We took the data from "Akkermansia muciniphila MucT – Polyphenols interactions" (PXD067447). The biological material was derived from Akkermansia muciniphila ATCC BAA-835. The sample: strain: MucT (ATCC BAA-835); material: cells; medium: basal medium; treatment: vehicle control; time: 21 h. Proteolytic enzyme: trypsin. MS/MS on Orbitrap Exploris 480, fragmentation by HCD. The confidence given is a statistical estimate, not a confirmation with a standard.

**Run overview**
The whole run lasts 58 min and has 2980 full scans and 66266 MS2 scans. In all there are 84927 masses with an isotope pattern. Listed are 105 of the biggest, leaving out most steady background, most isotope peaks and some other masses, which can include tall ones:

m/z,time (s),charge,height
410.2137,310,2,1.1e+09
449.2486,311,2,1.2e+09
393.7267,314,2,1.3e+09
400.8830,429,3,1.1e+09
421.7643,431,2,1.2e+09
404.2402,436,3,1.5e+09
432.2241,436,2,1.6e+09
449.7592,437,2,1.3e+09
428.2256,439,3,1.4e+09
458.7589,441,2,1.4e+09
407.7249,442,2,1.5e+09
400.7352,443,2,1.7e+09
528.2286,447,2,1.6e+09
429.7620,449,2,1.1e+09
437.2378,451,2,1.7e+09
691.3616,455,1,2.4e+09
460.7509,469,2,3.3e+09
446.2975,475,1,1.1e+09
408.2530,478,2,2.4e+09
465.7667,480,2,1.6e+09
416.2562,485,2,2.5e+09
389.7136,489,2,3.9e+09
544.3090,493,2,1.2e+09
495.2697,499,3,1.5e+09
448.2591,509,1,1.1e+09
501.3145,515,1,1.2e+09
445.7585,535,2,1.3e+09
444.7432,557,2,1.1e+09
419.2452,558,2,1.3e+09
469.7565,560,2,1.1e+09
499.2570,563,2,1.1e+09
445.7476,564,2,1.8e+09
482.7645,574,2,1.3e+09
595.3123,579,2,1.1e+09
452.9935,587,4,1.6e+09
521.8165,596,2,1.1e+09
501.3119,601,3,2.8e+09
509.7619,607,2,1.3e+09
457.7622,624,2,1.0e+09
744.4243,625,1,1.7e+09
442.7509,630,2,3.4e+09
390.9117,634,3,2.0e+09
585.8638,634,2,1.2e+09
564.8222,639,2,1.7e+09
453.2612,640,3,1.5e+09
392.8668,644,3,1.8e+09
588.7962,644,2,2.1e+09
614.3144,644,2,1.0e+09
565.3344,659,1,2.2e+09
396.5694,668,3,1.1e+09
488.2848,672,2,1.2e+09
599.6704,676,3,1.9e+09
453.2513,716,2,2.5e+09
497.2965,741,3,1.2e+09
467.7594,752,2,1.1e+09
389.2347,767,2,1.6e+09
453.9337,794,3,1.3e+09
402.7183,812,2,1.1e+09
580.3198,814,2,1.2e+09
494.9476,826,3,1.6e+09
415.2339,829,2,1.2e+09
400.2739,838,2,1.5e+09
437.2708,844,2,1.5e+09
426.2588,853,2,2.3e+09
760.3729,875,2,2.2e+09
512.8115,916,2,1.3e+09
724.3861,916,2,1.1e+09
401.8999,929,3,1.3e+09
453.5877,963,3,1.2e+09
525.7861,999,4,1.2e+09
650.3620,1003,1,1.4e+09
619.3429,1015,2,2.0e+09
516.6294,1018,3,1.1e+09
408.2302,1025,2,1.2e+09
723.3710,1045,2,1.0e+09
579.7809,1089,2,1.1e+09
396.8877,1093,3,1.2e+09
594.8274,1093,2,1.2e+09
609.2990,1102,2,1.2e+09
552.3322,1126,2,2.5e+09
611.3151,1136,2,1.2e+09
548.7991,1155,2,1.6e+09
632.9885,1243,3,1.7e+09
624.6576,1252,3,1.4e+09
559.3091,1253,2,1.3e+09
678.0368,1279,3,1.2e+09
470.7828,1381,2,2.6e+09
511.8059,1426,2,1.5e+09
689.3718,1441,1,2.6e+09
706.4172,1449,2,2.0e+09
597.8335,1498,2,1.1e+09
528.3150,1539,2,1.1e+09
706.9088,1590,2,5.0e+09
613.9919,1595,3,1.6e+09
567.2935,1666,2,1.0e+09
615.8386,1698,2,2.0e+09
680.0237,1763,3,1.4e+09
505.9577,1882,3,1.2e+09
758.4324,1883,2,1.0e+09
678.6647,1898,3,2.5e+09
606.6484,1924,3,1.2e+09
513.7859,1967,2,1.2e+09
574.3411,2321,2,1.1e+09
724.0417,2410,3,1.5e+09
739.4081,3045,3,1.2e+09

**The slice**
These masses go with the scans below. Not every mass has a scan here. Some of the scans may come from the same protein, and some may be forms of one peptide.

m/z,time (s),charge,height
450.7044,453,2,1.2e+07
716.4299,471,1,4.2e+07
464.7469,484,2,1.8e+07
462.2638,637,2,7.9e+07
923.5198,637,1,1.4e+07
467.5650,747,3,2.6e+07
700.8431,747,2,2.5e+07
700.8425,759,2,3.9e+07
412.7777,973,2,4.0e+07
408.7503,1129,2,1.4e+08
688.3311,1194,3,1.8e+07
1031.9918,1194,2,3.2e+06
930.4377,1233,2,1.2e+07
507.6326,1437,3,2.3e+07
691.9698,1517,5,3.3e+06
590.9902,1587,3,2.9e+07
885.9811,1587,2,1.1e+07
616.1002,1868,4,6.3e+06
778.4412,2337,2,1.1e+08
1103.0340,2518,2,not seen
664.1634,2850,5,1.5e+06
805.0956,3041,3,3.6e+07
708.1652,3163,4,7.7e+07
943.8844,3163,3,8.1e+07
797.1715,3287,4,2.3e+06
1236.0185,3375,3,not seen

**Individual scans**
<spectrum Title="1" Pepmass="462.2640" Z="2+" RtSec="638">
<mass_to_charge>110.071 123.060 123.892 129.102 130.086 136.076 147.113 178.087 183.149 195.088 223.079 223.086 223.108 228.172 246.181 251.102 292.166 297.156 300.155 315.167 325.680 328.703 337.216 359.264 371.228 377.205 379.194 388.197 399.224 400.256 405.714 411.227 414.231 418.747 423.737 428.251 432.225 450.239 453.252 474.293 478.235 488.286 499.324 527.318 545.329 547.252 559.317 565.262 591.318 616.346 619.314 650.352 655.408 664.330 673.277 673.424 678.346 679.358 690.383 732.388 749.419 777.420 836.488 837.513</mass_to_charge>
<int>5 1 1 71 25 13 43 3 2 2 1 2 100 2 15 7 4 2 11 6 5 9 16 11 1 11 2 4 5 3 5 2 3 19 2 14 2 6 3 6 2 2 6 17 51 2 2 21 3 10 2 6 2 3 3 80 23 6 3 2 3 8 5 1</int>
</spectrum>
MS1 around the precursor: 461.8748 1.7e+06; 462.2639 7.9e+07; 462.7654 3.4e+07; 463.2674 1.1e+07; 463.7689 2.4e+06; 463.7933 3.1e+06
Peaks accounted for: 147.113 [y1], 246.181 [y2], 359.264 [y3], 474.293 [y4], 545.329 [y5], 673.424 [y6], 337.216 [y6^2], 836.488 [y7], 418.747 [y7^2], 251.102 [b2], 379.194 [b3], 450.239 [b4], 565.262 [b5], 678.346 [b6], 777.420 [b7], 129.102 [y1-H2O], 130.086 [y1-NH3], 228.172 [y2-H2O], 527.318 [y5-H2O], 655.408 [y6-H2O], 328.703 [y6-NH3^2], 432.225 [b4-H2O], 547.252 [b5-H2O], 223.108 [a2], 650.352 [a6], 749.419 [a7], 292.166 [internal-YK], 300.155 [internal-ADI], 315.167 [internal-KAD], 399.224 [internal-ADIV], 428.251 [internal-KADI], 136.076 [immonium Y]
Rank 1: SYKADIVK
Chance of being right: 99%
Other contenders: n/a
Source protein: 3-dehydroquinate dehydratase (Amuc_1495, B2UL44)

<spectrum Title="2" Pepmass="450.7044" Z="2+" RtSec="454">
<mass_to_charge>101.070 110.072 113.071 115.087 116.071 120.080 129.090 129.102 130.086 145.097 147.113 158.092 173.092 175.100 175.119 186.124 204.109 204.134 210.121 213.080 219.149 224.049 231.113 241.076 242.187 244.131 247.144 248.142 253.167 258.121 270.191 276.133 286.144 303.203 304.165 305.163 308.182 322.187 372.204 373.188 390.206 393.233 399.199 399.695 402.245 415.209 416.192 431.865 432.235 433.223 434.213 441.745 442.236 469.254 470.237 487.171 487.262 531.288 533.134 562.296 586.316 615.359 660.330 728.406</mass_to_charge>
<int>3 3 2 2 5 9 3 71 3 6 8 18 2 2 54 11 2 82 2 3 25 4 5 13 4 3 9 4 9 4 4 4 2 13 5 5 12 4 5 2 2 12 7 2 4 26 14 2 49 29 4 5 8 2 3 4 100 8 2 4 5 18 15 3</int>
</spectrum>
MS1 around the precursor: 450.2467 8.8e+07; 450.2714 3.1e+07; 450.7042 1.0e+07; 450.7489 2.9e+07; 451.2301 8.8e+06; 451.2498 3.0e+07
Peaks accounted for: 175.119 [y1], 402.245 [y4], 531.288 [y5], 660.330 [y6], 399.199 [y7^2], 241.076 [b2], 158.092 [y1-NH3], 270.191 [y2-H2O], 213.080 [a2], 110.072 [immonium H]
Rank 1: CHEEGGLR
Chance of being right: 98%
Other contenders: n/a
Source protein: 3-dehydroquinate dehydratase (Amuc_1495, B2UL44)

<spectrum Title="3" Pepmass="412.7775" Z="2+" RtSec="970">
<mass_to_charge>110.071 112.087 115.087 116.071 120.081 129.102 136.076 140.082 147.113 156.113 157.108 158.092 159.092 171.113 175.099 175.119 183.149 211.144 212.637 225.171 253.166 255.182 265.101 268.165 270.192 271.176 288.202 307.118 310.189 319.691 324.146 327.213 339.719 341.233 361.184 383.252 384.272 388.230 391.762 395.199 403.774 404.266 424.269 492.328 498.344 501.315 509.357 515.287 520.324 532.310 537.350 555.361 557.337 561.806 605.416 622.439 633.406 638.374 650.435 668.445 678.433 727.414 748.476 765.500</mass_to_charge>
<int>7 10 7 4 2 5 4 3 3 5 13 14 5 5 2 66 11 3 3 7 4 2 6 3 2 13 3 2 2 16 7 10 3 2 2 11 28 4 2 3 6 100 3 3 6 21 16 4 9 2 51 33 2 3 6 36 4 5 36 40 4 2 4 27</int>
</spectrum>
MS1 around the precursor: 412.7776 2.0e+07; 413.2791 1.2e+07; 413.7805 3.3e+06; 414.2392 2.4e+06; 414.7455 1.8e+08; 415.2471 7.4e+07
Peaks accounted for: 175.119 [y1], 288.202 [y2], 498.344 [y4], 555.361 [y5], 668.445 [y6], 270.192 [b2], 327.213 [b3], 424.269 [b4], 212.637 [b4^2], 537.350 [b5], 650.435 [b6], 157.108 [y1-H2O], 158.092 [y1-NH3], 271.176 [y2-NH3], 253.166 [b2-NH3], 310.189 [b3-NH3], 520.324 [b5-NH3], 633.406 [b6-NH3], 509.357 [a5], 622.439 [a6], 403.774 [parent-H2O^2], 404.266 [parent-NH3^2], 171.113 [internal-LG], 183.149 [internal-PI-CO], 211.144 [internal-PI], 268.165 [internal-LGP], 112.087 [immonium R-NH3]
Rank 1: RLGPILR
Chance of being right: 99%
Other contenders: n/a
Source protein: 3-dehydroquinate dehydratase (Amuc_1495, B2UL44)

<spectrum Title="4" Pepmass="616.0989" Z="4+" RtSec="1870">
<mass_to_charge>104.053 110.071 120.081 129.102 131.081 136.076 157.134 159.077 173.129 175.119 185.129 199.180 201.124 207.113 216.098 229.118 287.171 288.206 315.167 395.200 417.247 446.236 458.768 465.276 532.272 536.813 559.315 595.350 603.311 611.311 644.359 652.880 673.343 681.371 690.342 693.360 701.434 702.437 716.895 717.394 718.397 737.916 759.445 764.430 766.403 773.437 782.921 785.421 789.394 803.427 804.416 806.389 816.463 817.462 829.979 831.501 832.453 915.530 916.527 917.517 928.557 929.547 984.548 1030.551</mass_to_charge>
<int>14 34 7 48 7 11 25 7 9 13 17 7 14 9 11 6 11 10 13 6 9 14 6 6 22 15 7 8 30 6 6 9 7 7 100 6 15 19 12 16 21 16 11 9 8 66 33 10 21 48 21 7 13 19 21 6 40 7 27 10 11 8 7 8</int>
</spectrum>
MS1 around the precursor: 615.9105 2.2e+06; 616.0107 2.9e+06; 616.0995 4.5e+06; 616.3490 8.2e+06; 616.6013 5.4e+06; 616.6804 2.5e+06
Peaks accounted for: 175.119 [y1], 288.206 [y2], 417.247 [y3], 532.272 [y4], 603.311 [y5], 690.342 [y6], 803.427 [y7], 159.077 [b2], 287.171 [b3], 595.350 [b11^2], 737.916 [b14^2], 773.437 [b15^2], 829.979 [b16^2], 785.421 [y7-H2O], 764.430 [b15-H2O^2], 131.081 [a2], 157.134 [internal-AI-CO], 173.129 [internal-LS-CO], 185.129 [internal-AI], 201.124 [internal-LS], 229.118 [internal-LD], 136.076 [immonium Y]
Rank 1: ASKKAEYKVAILDGAILSADEIR
Chance of being right: 99%
Other contenders: n/a
Source protein: Large ribosomal subunit protein uL10 (rplJ, B2UQY4)

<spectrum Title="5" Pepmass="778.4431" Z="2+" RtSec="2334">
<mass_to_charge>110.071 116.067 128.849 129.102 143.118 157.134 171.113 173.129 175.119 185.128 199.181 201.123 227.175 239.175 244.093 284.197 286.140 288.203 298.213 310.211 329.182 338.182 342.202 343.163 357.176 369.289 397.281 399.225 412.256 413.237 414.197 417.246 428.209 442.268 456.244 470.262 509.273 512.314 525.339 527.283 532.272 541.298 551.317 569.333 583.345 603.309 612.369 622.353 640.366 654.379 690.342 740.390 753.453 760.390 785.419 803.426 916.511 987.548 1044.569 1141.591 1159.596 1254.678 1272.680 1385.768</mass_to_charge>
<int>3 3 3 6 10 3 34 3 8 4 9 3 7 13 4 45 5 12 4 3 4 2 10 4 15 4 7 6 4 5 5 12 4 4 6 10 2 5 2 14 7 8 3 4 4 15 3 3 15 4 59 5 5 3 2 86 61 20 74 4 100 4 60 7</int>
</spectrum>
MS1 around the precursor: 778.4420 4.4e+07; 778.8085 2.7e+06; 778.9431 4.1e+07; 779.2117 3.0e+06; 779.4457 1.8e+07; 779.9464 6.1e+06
Compared with scan 4, the neutral mass is about 905.49 Da lighter. Shared peaks include scan 4's y1, y2, y3, y4, y5, y6 and y7.
Peaks accounted for: 175.119 [y1], 288.203 [y2], 417.246 [y3], 532.272 [y4], 603.309 [y5], 690.342 [y6], 803.426 [y7], 916.511 [y8], 987.548 [y9], 1044.569 [y10], 1159.596 [y11], 1272.680 [y12], 1385.768 [y13], 171.113 [b2], 284.197 [b3], 397.281 [b4], 569.333 [b6], 640.366 [b7], 753.453 [b8], 785.419 [y7-H2O], 1141.591 [y11-H2O], 1254.678 [y12-H2O], 551.317 [b6-H2O], 622.353 [b7-H2O], 143.118 [a2], 369.289 [a4], 612.369 [a7], 157.134 [internal-AI-CO], 173.129 [internal-LS-CO], 185.128 [internal-AI], 199.181 [internal-IL-CO], 201.123 [internal-LS], 227.175 [internal-IL], 244.093 [internal-DGA], 286.140 [internal-LDG], 298.213 [internal-AIL], 342.202 [internal-ILD], 357.176 [internal-LDGA], 399.225 [internal-ILDG], 413.237 [internal-AILD]
Rank 1: VAILDGAILSADEIR
Chance of being right: 99%
Other contenders: n/a
Source protein: Large ribosomal subunit protein uL10 (rplJ, B2UQY4)

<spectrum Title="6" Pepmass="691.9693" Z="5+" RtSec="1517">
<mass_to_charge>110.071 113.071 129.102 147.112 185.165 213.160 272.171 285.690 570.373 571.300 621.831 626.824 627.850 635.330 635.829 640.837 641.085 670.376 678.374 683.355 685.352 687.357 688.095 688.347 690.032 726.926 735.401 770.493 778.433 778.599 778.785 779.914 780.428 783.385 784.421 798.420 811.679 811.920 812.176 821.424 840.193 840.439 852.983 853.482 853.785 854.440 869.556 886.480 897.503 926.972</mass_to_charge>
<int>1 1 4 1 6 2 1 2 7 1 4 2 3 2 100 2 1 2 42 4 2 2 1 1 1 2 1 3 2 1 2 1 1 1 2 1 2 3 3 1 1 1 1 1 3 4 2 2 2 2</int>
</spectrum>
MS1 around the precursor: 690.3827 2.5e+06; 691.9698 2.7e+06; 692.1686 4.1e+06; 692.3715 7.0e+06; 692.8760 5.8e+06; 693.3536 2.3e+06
Peaks accounted for: 570.373 [y5], 285.690 [y5^2], 770.493 [y7], 869.556 [y8], 852.983 [y15^2], 735.401 [y20^3], 821.424 [y22^3], 213.160 [b2], 685.352 [b6], 784.421 [b7], 897.503 [b8], 626.824 [b11^2], 726.926 [y13-H2O^2], 185.165 [a2], 110.071 [immonium H], 853.482 [y15^2 iso1]
Rank 1: VLNDDKVLPEEGFGTHPHKNMEVVSIPLKGR
Chance of being right: 90%
Other contenders: n/a
Source protein: Pirin domain protein (Amuc_1827, B2UN34)

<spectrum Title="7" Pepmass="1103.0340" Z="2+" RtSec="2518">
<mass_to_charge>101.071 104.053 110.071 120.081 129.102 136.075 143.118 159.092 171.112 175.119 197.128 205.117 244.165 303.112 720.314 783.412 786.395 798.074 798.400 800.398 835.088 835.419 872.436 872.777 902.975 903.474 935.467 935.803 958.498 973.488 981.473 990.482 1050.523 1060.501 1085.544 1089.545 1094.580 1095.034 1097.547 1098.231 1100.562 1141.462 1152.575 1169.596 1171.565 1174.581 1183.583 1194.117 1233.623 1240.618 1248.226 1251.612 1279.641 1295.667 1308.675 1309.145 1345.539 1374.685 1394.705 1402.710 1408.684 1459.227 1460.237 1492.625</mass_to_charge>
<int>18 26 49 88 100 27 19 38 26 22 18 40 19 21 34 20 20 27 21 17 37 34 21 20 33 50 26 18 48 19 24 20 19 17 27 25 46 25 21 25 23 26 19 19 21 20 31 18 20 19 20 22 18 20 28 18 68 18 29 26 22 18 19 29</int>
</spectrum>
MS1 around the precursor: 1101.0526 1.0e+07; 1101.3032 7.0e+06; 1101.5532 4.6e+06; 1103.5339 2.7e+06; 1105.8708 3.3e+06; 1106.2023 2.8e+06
Peaks accounted for: none
Rank 1: unassigned

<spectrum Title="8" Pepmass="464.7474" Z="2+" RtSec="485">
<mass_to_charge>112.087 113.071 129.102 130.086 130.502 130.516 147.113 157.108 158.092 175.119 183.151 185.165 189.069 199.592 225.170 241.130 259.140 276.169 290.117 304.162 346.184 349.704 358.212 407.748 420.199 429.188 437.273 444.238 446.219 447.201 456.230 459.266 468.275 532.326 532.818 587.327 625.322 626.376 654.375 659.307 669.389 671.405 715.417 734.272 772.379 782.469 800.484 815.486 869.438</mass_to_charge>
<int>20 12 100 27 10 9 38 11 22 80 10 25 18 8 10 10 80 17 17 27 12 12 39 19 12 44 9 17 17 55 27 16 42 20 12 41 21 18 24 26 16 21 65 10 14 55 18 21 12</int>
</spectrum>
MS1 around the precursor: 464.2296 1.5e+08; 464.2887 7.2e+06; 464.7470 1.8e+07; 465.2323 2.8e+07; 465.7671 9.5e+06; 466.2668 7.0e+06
Peaks accounted for: 175.119 [y1], 304.162 [y2], 659.307 [y5], 772.379 [y6], 625.322 [b5], 157.108 [y1-H2O], 158.092 [y1-NH3], 456.230 [parent-NH3^2], 112.087 [immonium R-NH3]
Rank 1: RIPEEER
Chance of being right: 95%
Other contenders: n/a
Source protein: 3-dehydroquinate dehydratase (Amuc_1495, B2UL44)

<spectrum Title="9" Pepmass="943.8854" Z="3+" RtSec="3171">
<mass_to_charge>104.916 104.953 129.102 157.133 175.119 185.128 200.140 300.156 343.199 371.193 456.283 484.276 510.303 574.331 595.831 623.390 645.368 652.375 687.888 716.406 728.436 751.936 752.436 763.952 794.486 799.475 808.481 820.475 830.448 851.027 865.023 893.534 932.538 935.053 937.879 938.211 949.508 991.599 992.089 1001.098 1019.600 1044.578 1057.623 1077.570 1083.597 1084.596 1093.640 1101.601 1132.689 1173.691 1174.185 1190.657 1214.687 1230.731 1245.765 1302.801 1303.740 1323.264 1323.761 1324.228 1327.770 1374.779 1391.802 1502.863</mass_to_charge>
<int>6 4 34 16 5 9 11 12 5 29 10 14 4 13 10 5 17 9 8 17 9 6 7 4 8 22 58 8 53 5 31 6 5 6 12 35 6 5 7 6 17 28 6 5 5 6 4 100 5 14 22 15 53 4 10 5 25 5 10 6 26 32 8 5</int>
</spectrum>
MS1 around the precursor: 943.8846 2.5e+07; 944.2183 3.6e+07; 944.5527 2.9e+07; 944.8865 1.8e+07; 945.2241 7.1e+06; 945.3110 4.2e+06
Peaks accounted for: 175.119 [y1], 574.331 [y6], 645.368 [y7], 716.406 [y8], 830.448 [y9], 1044.578 [y11], 1101.601 [y12], 1214.687 [y13], 1327.770 [y14], 728.436 [y15^2], 763.952 [y16^2], 1173.691 [y23^2], 1323.264 [y26^2], 185.128 [b2], 371.193 [b4], 484.276 [b5], 949.508 [b9], 1077.570 [b10], 1190.657 [b11], 595.831 [b11^2], 1303.740 [b12], 652.375 [b12^2], 1374.779 [b13], 687.888 [b13^2], 1502.863 [b14], 751.936 [b14^2], 808.481 [b15^2], 865.023 [b16^2], 893.534 [b17^2], 1057.623 [b20^2], 1083.597 [y12-H2O], 799.475 [b15-H2O^2], 935.053 [b18-H2O^2], 991.599 [b19-H2O^2], 992.089 [b19-NH3^2], 157.133 [a2], 343.199 [a4], 456.283 [a5], 937.879 [parent-H2O^3], 938.211 [parent-NH3^3], 200.140 [internal-AK], 300.156 [internal-IGE], 752.436 [b14^2 iso1], 1084.596 [y12-H2O iso1], 1174.185 [y23^2 iso1], 1323.761 [y26^2 iso1]
Rank 1: AIGELPPRDQLLAKLLGTINAAGSALAR
Chance of being right: 99%
Other contenders: n/a
Source protein: Large ribosomal subunit protein uL10 (rplJ, B2UQY4)

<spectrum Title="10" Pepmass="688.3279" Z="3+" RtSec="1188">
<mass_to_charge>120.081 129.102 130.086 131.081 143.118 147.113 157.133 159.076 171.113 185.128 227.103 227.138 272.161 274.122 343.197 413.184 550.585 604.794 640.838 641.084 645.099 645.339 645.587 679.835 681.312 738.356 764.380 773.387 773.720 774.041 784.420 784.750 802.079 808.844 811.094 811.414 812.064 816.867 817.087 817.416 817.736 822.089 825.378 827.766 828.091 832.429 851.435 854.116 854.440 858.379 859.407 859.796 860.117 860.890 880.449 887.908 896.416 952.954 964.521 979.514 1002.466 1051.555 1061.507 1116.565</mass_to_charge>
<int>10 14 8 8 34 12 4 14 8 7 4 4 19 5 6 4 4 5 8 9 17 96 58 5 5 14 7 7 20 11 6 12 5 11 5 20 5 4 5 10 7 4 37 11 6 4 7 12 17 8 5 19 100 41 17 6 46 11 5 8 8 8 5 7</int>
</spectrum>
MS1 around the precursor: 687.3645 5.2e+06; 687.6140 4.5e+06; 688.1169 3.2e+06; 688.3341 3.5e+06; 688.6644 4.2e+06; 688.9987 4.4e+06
Peaks accounted for: 681.312 [y5], 880.449 [y7], 979.514 [y8], 1116.565 [y9], 738.356 [y13^2], 825.378 [y14^2], 860.890 [y15^2], 896.416 [y16^2], 952.954 [y17^2], 159.076 [b2], 272.161 [b3], 343.197 [b4], 816.867 [y14-NH3^2], 887.908 [y16-NH3^2], 131.081 [a2], 120.081 [immonium F]
Rank 1: SALAAC[Propionamide]GAQCHVAKNNFMR
Chance of being right: 90%
Other contenders: n/a
Source protein: Large ribosomal subunit protein uL10 (rplJ, B2UQY4)

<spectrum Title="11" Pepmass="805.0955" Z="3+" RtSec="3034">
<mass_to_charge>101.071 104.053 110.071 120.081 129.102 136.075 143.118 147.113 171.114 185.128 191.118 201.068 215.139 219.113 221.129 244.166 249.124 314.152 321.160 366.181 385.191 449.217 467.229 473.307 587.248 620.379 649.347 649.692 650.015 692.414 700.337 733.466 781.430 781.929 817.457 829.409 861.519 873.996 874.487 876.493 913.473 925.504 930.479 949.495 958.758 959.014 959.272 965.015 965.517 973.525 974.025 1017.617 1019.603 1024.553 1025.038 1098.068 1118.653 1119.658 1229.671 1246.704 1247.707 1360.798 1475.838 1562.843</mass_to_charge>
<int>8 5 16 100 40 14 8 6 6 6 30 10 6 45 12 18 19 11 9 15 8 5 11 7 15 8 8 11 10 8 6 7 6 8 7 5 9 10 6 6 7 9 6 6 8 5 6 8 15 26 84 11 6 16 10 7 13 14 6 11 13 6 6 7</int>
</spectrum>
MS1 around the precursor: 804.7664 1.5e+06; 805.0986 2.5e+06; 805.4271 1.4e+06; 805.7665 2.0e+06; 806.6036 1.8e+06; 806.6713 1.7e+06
Peaks accounted for: 147.113 [y1], 244.166 [y2], 473.307 [y4], 620.379 [y5], 733.466 [y6], 861.519 [y7], 1017.617 [y9], 1118.653 [y10], 1247.707 [y11], 1360.798 [y12], 1475.838 [y13], 1562.843 [y14], 781.929 [y14^2], 817.457 [y15^2], 873.996 [y16^2], 925.504 [y17^2], 974.025 [y18^2], 1024.553 [y19^2], 1098.068 [y20^2], 219.113 [b2], 366.181 [b3], 467.229 [b4], 129.102 [y1-H2O], 1229.671 [y11-H2O], 965.015 [y18-H2O^2], 965.517 [y18-NH3^2], 449.217 [b4-H2O], 191.118 [a2], 185.128 [internal-LA], 201.068 [internal-PC], 221.129 [internal-FT-CO], 249.124 [internal-FT], 314.152 [internal-PCL], 385.191 [internal-PCLA], 587.248 [internal-PCLASD], 101.071 [immonium Q], 120.081 [immonium F], 1119.658 [y10 iso1]
Rank 1: FAFTPCLASDIQ[Deamidated]TGVQLFTKPK
Chance of being right: 90%
Other contenders: n/a
Source protein: 3-dehydroquinate dehydratase (Amuc_1495, B2UL44)

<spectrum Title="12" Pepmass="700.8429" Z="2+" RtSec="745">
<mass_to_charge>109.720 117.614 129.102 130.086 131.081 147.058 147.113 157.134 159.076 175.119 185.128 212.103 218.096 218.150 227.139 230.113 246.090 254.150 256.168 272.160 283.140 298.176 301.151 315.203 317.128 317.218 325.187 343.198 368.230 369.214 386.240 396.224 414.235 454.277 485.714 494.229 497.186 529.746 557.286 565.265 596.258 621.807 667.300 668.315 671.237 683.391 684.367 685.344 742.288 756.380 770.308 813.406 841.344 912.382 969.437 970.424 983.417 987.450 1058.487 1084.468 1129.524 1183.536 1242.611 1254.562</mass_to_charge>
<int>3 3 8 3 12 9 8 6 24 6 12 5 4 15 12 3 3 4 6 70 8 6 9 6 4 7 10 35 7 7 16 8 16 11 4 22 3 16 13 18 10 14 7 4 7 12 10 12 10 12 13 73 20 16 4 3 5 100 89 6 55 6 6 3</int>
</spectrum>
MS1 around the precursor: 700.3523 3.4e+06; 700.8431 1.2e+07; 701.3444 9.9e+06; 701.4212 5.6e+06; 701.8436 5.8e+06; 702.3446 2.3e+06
Compared with scan 10, this peptide measures about 662.29 Da lighter. The peaks in common include scan 10's b2, b3 and b4. Shifted by that mass, divided by the ion's charge: that scan's y8 to 317.218 (y3 here), y9 to 454.277 (y4 here), y14^2 to 494.229 (y9^2 here), y15^2 to 529.746 (y10^2 here), y16^2 to 565.265 (y11^2 here).
Peaks accounted for: 147.113 [y1], 218.150 [y2], 317.218 [y3], 454.277 [y4], 557.286 [y5], 685.344 [y6], 756.380 [y7], 813.406 [y8], 987.450 [y9], 494.229 [y9^2], 1058.487 [y10], 529.746 [y10^2], 1129.524 [y11], 565.265 [y11^2], 1242.611 [y12], 621.807 [y12^2], 159.076 [b2], 272.160 [b3], 343.198 [b4], 414.235 [b5], 1084.468 [b11], 1183.536 [b12], 1254.562 [b13], 129.102 [y1-H2O], 130.086 [y1-NH3], 668.315 [y6-NH3], 970.424 [y9-NH3], 485.714 [y9-NH3^2], 254.150 [b3-H2O], 325.187 [b4-H2O], 396.224 [b5-H2O], 131.081 [a2], 315.203 [a4], 386.240 [a5], 157.134 [internal-AL-CO], 185.128 [internal-AL], 218.096 [internal-AC[Propionamide]-CO], 246.090 [internal-AC[Propionamide]], 256.168 [internal-ALA], 317.128 [internal-AAC[Propionamide]]
Rank 1: SALAAC[Propionamide]GAQCHVAK
Chance of being right: 90%
Other contenders: n/a
Source protein: Large ribosomal subunit protein uL10 (rplJ, B2UQY4)

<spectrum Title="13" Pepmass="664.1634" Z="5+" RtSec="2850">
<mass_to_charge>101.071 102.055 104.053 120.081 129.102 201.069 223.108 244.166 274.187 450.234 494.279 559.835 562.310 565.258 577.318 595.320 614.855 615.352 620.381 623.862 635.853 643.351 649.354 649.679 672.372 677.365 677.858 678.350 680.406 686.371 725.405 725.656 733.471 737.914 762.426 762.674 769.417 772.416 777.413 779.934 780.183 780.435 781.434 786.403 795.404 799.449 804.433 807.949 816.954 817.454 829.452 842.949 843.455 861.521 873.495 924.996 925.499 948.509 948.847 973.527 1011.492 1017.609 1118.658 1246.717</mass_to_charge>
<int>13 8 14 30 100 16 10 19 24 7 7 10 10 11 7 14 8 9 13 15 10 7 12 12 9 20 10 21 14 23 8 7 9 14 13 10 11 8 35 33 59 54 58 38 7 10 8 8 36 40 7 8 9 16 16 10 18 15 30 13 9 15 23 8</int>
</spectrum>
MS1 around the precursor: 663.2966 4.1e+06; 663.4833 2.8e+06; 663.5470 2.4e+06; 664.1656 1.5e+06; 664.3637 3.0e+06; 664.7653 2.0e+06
Compared with scan 1, the neutral mass is about 2393.27 Da heavier. Shared peaks include that scan's b4, b5, b6 and b7.
Peaks accounted for: 244.166 [y2], 620.381 [y5], 733.471 [y6], 861.521 [y7], 1017.609 [y9], 1118.658 [y10], 559.835 [y10^2], 1246.717 [y11], 623.862 [y11^2], 680.406 [y12^2], 737.914 [y13^2], 781.434 [y14^2], 816.954 [y15^2], 873.495 [y16^2], 924.996 [y17^2], 973.527 [y18^2], 649.354 [y18^3], 450.234 [b4], 565.258 [b5], 678.350 [b6], 777.413 [b7], 562.310 [b10^2], 635.853 [b11^2], 686.371 [b12^2], 786.403 [b14^2], 842.949 [b15^2], 129.102 [y1-H2O], 614.855 [y11-H2O^2], 615.352 [y11-NH3^2], 807.949 [y15-H2O^2], 677.365 [b12-H2O^2], 677.858 [b12-NH3^2], 223.108 [a2], 201.069 [internal-PC], 494.279 [internal-KFAF], 101.071 [immonium Q], 120.081 [immonium F], 817.454 [y15^2 iso1], 843.455 [b15^2 iso1], 925.499 [y17^2 iso1]
Rank 1: SYKADIVKFAFTPCLASDIQTGVQLFTKPK
Chance of being right: 99%
Other contenders: n/a
Source protein: 3-dehydroquinate dehydratase (Amuc_1495, B2UL44)

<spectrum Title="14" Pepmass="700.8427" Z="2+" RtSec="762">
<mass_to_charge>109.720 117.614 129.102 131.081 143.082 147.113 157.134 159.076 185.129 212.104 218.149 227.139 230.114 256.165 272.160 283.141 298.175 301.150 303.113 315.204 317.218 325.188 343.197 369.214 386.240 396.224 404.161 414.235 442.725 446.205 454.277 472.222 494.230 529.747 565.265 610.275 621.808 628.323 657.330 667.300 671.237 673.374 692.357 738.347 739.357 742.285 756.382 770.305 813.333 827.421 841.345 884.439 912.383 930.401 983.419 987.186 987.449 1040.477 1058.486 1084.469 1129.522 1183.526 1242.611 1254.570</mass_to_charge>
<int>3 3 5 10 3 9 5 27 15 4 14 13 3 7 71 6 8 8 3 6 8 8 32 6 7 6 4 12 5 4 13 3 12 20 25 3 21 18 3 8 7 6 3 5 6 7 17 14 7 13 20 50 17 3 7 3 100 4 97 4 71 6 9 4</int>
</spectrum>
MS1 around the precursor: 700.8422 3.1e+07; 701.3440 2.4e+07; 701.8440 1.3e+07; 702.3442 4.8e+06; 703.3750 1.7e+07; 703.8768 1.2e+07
The same precursor as scan 12 and at about the same time. A modification may sit on another residue here, which would move the fragments between the two sites. The peaks in common include scan 12's y9, y9^2, y10, y10^2, y11, y11^2, y12 and y12^2.
Peaks accounted for: 147.113 [y1], 218.149 [y2], 317.218 [y3], 454.277 [y4], 628.323 [y5], 756.382 [y6], 827.421 [y7], 884.439 [y8], 442.725 [y8^2], 987.449 [y9], 494.230 [y9^2], 1058.486 [y10], 529.747 [y10^2], 1129.522 [y11], 565.265 [y11^2], 1242.611 [y12], 621.808 [y12^2], 657.330 [y13^2], 159.076 [b2], 272.160 [b3], 343.197 [b4], 414.235 [b5], 1084.469 [b11], 1183.526 [b12], 1254.570 [b13], 129.102 [y1-H2O], 739.357 [y6-NH3], 325.188 [b4-H2O], 396.224 [b5-H2O], 131.081 [a2], 315.204 [a4], 386.240 [a5], 143.082 [internal-AA], 157.134 [internal-AL-CO], 185.129 [internal-AL], 256.165 [internal-ALA], 303.113 [internal-QC[Propionamide]]
Rank 1: SALAACGAQC[Propionamide]HVAK
Chance of being right: 90%
Other contenders: n/a
Source protein: Large ribosomal subunit protein uL10 (rplJ, B2UQY4)

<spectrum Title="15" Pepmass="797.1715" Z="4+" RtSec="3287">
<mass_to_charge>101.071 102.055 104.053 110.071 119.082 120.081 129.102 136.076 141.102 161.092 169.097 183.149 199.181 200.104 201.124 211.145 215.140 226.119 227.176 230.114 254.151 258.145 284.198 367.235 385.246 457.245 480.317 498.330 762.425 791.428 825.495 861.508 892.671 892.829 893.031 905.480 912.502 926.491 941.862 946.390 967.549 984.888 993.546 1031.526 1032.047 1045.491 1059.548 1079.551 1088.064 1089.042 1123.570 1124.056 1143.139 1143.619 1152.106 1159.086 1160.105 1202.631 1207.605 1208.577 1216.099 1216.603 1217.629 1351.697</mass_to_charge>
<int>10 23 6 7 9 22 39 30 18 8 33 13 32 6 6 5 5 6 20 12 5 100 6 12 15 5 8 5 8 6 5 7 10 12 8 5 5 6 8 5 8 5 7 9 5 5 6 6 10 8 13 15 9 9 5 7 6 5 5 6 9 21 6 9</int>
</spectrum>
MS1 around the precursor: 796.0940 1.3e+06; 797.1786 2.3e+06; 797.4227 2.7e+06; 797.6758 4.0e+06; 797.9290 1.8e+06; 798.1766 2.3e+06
Peaks accounted for: 161.092 [y2], 258.145 [y3], 1216.603 [y24^2], 227.176 [b2], 284.198 [b3], 385.246 [b4], 498.330 [b5], 825.495 [b17^2], 1207.605 [y24-H2O^2], 367.235 [b4-H2O], 480.317 [b5-H2O], 199.181 [a2], 200.104 [internal-AAG], 101.071 [immonium Q], 102.055 [immonium E], 136.076 [immonium Y]
Rank 1: LLGTINAAGSALARVIQAYVDKENGGSEEPAA
Chance of being right: 90%
Other contenders: n/a
Source protein: Large ribosomal subunit protein uL10 (rplJ, B2UQY4)

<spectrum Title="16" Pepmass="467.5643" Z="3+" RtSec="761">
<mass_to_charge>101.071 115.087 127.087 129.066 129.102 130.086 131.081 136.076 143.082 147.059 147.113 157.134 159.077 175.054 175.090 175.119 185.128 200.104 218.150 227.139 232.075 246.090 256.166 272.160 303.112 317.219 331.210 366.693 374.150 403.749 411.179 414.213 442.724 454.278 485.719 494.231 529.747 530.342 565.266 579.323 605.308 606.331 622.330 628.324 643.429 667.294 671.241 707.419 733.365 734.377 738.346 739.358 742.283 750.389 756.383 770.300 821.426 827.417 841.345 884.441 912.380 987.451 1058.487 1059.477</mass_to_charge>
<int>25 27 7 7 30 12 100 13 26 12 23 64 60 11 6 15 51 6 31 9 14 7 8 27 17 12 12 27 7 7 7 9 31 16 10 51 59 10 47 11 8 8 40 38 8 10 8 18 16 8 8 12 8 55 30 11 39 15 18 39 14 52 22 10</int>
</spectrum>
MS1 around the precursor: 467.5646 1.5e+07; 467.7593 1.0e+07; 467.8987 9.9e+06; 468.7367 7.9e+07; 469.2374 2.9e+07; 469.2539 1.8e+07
Same neutral mass as scan 12, in a different charge state and at about the same time. A modification may sit on another residue here, which would move the fragments between the two sites. The peaks in common include scan 12's y2, y3, y4, y9, y9^2, y10, y10^2 and y11^2.
Peaks accounted for: 147.113 [y1], 218.150 [y2], 317.219 [y3], 454.278 [y4], 628.324 [y5], 756.383 [y6], 827.417 [y7], 414.213 [y7^2], 884.441 [y8], 442.724 [y8^2], 987.451 [y9], 494.231 [y9^2], 1058.487 [y10], 529.747 [y10^2], 565.266 [y11^2], 159.077 [b2], 272.160 [b3], 129.102 [y1-H2O], 130.086 [y1-NH3], 739.358 [y6-NH3], 485.719 [y9-NH3^2], 131.081 [a2], 115.087 [internal-AA-CO], 129.066 [internal-GA], 143.082 [internal-AA], 147.059 [internal-AC-CO], 157.134 [internal-AL-CO], 175.054 [internal-AC], 185.128 [internal-AL], 200.104 [internal-AQ], 232.075 [internal-ACG], 246.090 [internal-AAC], 256.166 [internal-ALA], 303.112 [internal-QC[Propionamide]], 374.150 [internal-AQC[Propionamide]], 411.179 [internal-C[Propionamide]HV], 101.071 [immonium Q]
Rank 1: SALAACGAQC[Propionamide]HVAK
Chance of being right: 90%
Other contenders: n/a
Source protein: Large ribosomal subunit protein uL10 (rplJ, B2UQY4)

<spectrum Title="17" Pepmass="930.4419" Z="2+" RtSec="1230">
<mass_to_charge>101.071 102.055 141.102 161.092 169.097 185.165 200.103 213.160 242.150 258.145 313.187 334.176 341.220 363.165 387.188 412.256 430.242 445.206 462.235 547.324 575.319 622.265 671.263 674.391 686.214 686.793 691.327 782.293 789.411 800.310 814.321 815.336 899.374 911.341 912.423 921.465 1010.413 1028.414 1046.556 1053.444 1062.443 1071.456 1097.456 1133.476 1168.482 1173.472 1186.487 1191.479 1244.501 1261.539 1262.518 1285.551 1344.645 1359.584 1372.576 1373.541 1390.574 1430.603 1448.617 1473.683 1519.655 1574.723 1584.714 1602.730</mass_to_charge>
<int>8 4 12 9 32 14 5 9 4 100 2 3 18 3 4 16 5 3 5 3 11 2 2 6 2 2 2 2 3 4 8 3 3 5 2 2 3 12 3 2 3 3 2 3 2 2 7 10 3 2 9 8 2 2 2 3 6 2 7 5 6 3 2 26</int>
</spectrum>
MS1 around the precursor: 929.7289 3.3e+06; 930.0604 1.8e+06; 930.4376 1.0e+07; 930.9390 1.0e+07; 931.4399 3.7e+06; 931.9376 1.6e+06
Peaks accounted for: 161.092 [y2], 258.145 [y3], 387.188 [y4], 814.321 [y9], 1071.456 [y11], 1186.487 [y12], 1285.551 [y13], 1448.617 [y14], 1519.655 [y15], 213.160 [b2], 341.220 [b3], 412.256 [b4], 575.319 [b5], 674.391 [b6], 789.411 [b7], 1046.556 [b9], 1344.645 [b13], 1473.683 [b14], 1602.730 [b15], 1053.444 [y11-H2O], 1168.482 [y12-H2O], 1430.603 [y14-H2O], 1584.714 [b15-H2O], 185.165 [a2], 547.324 [a5], 141.102 [internal-PA-CO], 169.097 [internal-PA], 200.103 [internal-QA], 242.150 [internal-IQ], 313.187 [internal-IQA], 334.176 [internal-AYV], 363.165 [internal-QAY], 462.235 [internal-QAYV], 101.071 [immonium Q], 102.055 [immonium E]
Rank 1: VIQAYVDKEN[Ammonia-loss]GGSEEPAA
Chance of being right: 70%
Other contenders: n/a
Source protein: Large ribosomal subunit protein uL10 (rplJ, B2UQY4), if the peptide is right

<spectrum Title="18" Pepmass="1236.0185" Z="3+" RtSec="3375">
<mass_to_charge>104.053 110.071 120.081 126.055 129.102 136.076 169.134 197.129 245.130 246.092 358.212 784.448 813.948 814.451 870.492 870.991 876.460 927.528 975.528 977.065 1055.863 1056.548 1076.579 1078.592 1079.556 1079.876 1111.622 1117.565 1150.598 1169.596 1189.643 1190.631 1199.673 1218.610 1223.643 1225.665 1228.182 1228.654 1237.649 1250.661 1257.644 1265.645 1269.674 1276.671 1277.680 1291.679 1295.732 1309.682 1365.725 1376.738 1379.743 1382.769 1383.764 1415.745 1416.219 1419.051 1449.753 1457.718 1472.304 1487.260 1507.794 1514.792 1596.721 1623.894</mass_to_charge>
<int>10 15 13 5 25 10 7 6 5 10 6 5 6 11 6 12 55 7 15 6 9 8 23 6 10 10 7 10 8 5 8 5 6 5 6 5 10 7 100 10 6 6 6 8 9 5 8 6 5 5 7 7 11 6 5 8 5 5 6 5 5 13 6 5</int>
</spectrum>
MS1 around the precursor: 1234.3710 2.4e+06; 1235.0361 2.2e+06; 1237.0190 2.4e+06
Peaks accounted for: 876.460 [y7], 975.528 [y8], 1076.579 [y9], 784.448 [b7], 1295.732 [b12], 1382.769 [b13], 813.948 [b15^2], 870.492 [b16^2], 1250.661 [b23-NH3^2], 358.212 [internal-PFL], 120.081 [immonium F], 136.076 [immonium Y], 814.451 [b15^2 iso1], 870.991 [b16^2 iso1], 1383.764 [b13 iso1]
Rank 1: IIIDDLTARVNASPFLIVVDYTSITVPEFTNLR
Chance of being right: 90%
Other contenders: n/a
Source protein: Large ribosomal subunit protein uL10 (rplJ, B2UQY4)

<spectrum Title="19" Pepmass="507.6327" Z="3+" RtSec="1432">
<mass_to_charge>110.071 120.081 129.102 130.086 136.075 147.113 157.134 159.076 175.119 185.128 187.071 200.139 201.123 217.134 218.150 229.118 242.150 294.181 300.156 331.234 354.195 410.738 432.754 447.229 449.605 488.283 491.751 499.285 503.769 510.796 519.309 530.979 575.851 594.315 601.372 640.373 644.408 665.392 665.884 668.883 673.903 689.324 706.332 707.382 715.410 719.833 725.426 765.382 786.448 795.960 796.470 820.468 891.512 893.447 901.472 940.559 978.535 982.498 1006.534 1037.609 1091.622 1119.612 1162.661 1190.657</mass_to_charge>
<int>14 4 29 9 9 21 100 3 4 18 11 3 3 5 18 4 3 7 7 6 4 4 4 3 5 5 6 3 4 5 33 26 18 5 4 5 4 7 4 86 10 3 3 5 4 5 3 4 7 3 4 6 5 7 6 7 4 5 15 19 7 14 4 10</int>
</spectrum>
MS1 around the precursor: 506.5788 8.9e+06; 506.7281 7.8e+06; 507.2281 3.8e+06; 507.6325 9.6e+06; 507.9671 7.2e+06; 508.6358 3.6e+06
Compared with scan 9, the neutral mass is about 1308.76 Da lighter. Shared peaks include scan 9's b2 and b11. Moved by the same mass, divided by the ion's charge: that scan's y23^2 to 519.309 (y9^2 here), y26^2 to 668.883 (y12^2 here).
Peaks accounted for: 147.113 [y1], 218.150 [y2], 331.234 [y3], 940.559 [y8], 1037.609 [y9], 519.309 [y9^2], 575.851 [y10^2], 640.373 [y11^2], 668.883 [y12^2], 725.426 [y13^2], 185.128 [b2], 242.150 [b3], 1190.657 [b11], 129.102 [y1-H2O], 130.086 [y1-NH3], 200.139 [y2-H2O], 201.123 [y2-NH3], 510.796 [y9-NH3^2], 157.134 [a2], 1162.661 [a11], 159.076 [internal-GE-CO], 187.071 [internal-GE], 300.156 [internal-IGE], 707.382 [internal-PPRDQL]
Rank 1: AIGELPPRDQLLAK
Chance of being right: 99%
Other contenders: n/a
Source protein: Large ribosomal subunit protein uL10 (rplJ, B2UQY4)

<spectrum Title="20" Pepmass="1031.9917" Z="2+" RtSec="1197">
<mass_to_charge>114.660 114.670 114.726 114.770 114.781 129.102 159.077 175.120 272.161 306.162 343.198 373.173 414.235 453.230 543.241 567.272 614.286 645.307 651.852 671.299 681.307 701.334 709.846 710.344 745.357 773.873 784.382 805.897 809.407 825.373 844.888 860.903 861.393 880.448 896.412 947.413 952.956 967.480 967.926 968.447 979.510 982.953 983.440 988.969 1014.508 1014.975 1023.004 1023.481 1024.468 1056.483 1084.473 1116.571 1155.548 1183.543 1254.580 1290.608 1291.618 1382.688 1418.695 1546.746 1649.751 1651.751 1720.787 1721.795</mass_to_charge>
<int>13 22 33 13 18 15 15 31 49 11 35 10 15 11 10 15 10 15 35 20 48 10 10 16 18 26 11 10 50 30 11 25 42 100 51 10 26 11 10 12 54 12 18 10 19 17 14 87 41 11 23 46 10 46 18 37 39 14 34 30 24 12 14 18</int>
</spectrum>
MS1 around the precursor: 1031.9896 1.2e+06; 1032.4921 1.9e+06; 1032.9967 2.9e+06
The same neutral mass as scan 10, at another charge and at about the same time. A modification may sit on another residue here, which would move the fragments between the two sites. Shared peaks include that scan's y5, y7, y8, y9, y14^2, y15^2, y16^2 and y17^2.
Peaks accounted for: 175.120 [y1], 306.162 [y2], 453.230 [y3], 567.272 [y4], 681.307 [y5], 809.407 [y6], 880.448 [y7], 979.510 [y8], 1116.571 [y9], 1290.608 [y10], 1418.695 [y11], 709.846 [y11^2], 745.357 [y12^2], 1546.746 [y13], 773.873 [y13^2], 1649.751 [y14], 825.373 [y14^2], 1720.787 [y15], 860.903 [y15^2], 896.412 [y16^2], 952.956 [y17^2], 159.077 [b2], 272.161 [b3], 343.198 [b4], 414.235 [b5], 645.307 [b8], 947.413 [b10], 1084.473 [b11], 1183.543 [b12], 1254.580 [b13], 1382.688 [b14], 701.334 [y11-NH3^2], 1155.548 [a12], 1023.004 [parent-H2O^2], 1023.481 [parent-NH3^2], 710.344 [y11^2 iso1], 1291.618 [y10 iso1], 1721.795 [y15 iso1]
Rank 1: SALAACGAQC[Propionamide]HVAKNNFMR
Chance of being right: 90%
Other contenders: n/a
Source protein: Large ribosomal subunit protein uL10 (rplJ, B2UQY4)

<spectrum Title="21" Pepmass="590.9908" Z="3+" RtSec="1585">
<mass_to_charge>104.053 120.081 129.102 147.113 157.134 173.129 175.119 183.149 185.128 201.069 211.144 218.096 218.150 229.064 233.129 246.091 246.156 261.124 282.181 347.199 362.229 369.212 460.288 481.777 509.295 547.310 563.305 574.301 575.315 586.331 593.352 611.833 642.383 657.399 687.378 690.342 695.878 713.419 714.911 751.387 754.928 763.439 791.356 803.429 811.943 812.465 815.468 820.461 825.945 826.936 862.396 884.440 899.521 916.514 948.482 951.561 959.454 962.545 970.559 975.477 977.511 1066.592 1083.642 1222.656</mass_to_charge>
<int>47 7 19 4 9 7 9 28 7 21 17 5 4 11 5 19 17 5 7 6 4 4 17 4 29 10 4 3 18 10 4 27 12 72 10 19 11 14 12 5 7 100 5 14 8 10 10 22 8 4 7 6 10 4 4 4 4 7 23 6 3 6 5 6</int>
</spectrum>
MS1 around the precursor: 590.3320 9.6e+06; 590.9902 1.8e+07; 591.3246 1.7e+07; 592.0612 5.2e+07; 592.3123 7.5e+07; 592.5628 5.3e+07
Peaks accounted for: 175.119 [y1], 246.156 [y2], 460.288 [y4], 575.315 [y5], 690.342 [y6], 803.429 [y7], 916.514 [y8], 593.352 [y10^2], 657.399 [y11^2], 714.911 [y12^2], 763.439 [y13^2], 509.295 [y13^3], 820.461 [y14^2], 547.310 [y14^3], 246.091 [b2], 754.928 [y13-NH3^2], 811.943 [y14-NH3^2], 229.064 [b2-NH3], 218.096 [a2], 104.053 [immonium M]
Rank 1: MNPDKRIIIDDLTAR
Chance of being right: 99%
Other contenders: n/a
Source protein: Large ribosomal subunit protein uL10 (rplJ, B2UQY4)
Likely interfering peptide: DFDPAPYFKTPKDAR [z=3] - 586.331 [y5], 687.378 [y6], 962.545 [y8], 1222.656 [y10]

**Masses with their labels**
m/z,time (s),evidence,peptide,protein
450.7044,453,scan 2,CHEEGGLR,3-dehydroquinate dehydratase (B2UL44)
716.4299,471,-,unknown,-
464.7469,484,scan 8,RIPEEER,3-dehydroquinate dehydratase (B2UL44)
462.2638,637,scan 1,SYKADIVK,3-dehydroquinate dehydratase (B2UL44)
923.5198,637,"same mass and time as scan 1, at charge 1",SYKADIVK,3-dehydroquinate dehydratase (B2UL44)
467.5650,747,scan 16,SALAACGAQC[Propionamide]HVAK,rplJ
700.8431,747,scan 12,SALAAC[Propionamide]GAQCHVAK,rplJ
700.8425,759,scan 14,SALAACGAQC[Propionamide]HVAK,rplJ
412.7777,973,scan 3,RLGPILR,3-dehydroquinate dehydratase (B2UL44)
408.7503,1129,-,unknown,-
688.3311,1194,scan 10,SALAAC[Propionamide]GAQCHVAKNNFMR,rplJ
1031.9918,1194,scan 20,SALAACGAQC[Propionamide]HVAKNNFMR,rplJ
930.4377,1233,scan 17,VIQAYVDKEN[Ammonia-loss]GGSEEPAA (uncertain),"rplJ, if the peptide is right"
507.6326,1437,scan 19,AIGELPPRDQLLAK,rplJ
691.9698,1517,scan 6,VLNDDKVLPEEGFGTHPHKNMEVVSIPLKGR,Pirin domain protein (B2UN34)
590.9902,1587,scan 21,MNPDKRIIIDDLTAR,rplJ
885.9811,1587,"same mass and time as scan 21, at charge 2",MNPDKRIIIDDLTAR,rplJ
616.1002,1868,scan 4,ASKKAEYKVAILDGAILSADEIR,rplJ
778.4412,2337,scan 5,VAILDGAILSADEIR,rplJ
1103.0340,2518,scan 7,unknown,-
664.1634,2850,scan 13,SYKADIVKFAFTPCLASDIQTGVQLFTKPK,3-dehydroquinate dehydratase (B2UL44)
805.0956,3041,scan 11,FAFTPCLASDIQ[Deamidated]TGVQLFTKPK,3-dehydroquinate dehydratase (B2UL44)
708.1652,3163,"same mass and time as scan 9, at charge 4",AIGELPPRDQLLAKLLGTINAAGSALAR,rplJ
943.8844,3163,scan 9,AIGELPPRDQLLAKLLGTINAAGSALAR,rplJ
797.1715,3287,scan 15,LLGTINAAGSALARVIQAYVDKENGGSEEPAA,rplJ
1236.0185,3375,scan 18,IIIDDLTARVNASPFLIVVDYTSITVPEFTNLR,rplJ

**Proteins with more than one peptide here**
- Scans 1, 2, 3, 8, 11 and 13: 6 peptides of 3-dehydroquinate dehydratase (Amuc_1495, B2UL44). These scans cover residues 71-85, 148-177 and 229-235 of its 235 residues.
- Scans 4, 5, 9, 10, 12, 14, 15, 16, 18, 19, 20 and 21: 9 peptides of Large ribosomal subunit protein uL10 (rplJ, B2UQY4). These scans cover residues 1-58 and 99-167 of its 167 residues. Scan 17 may belong here too.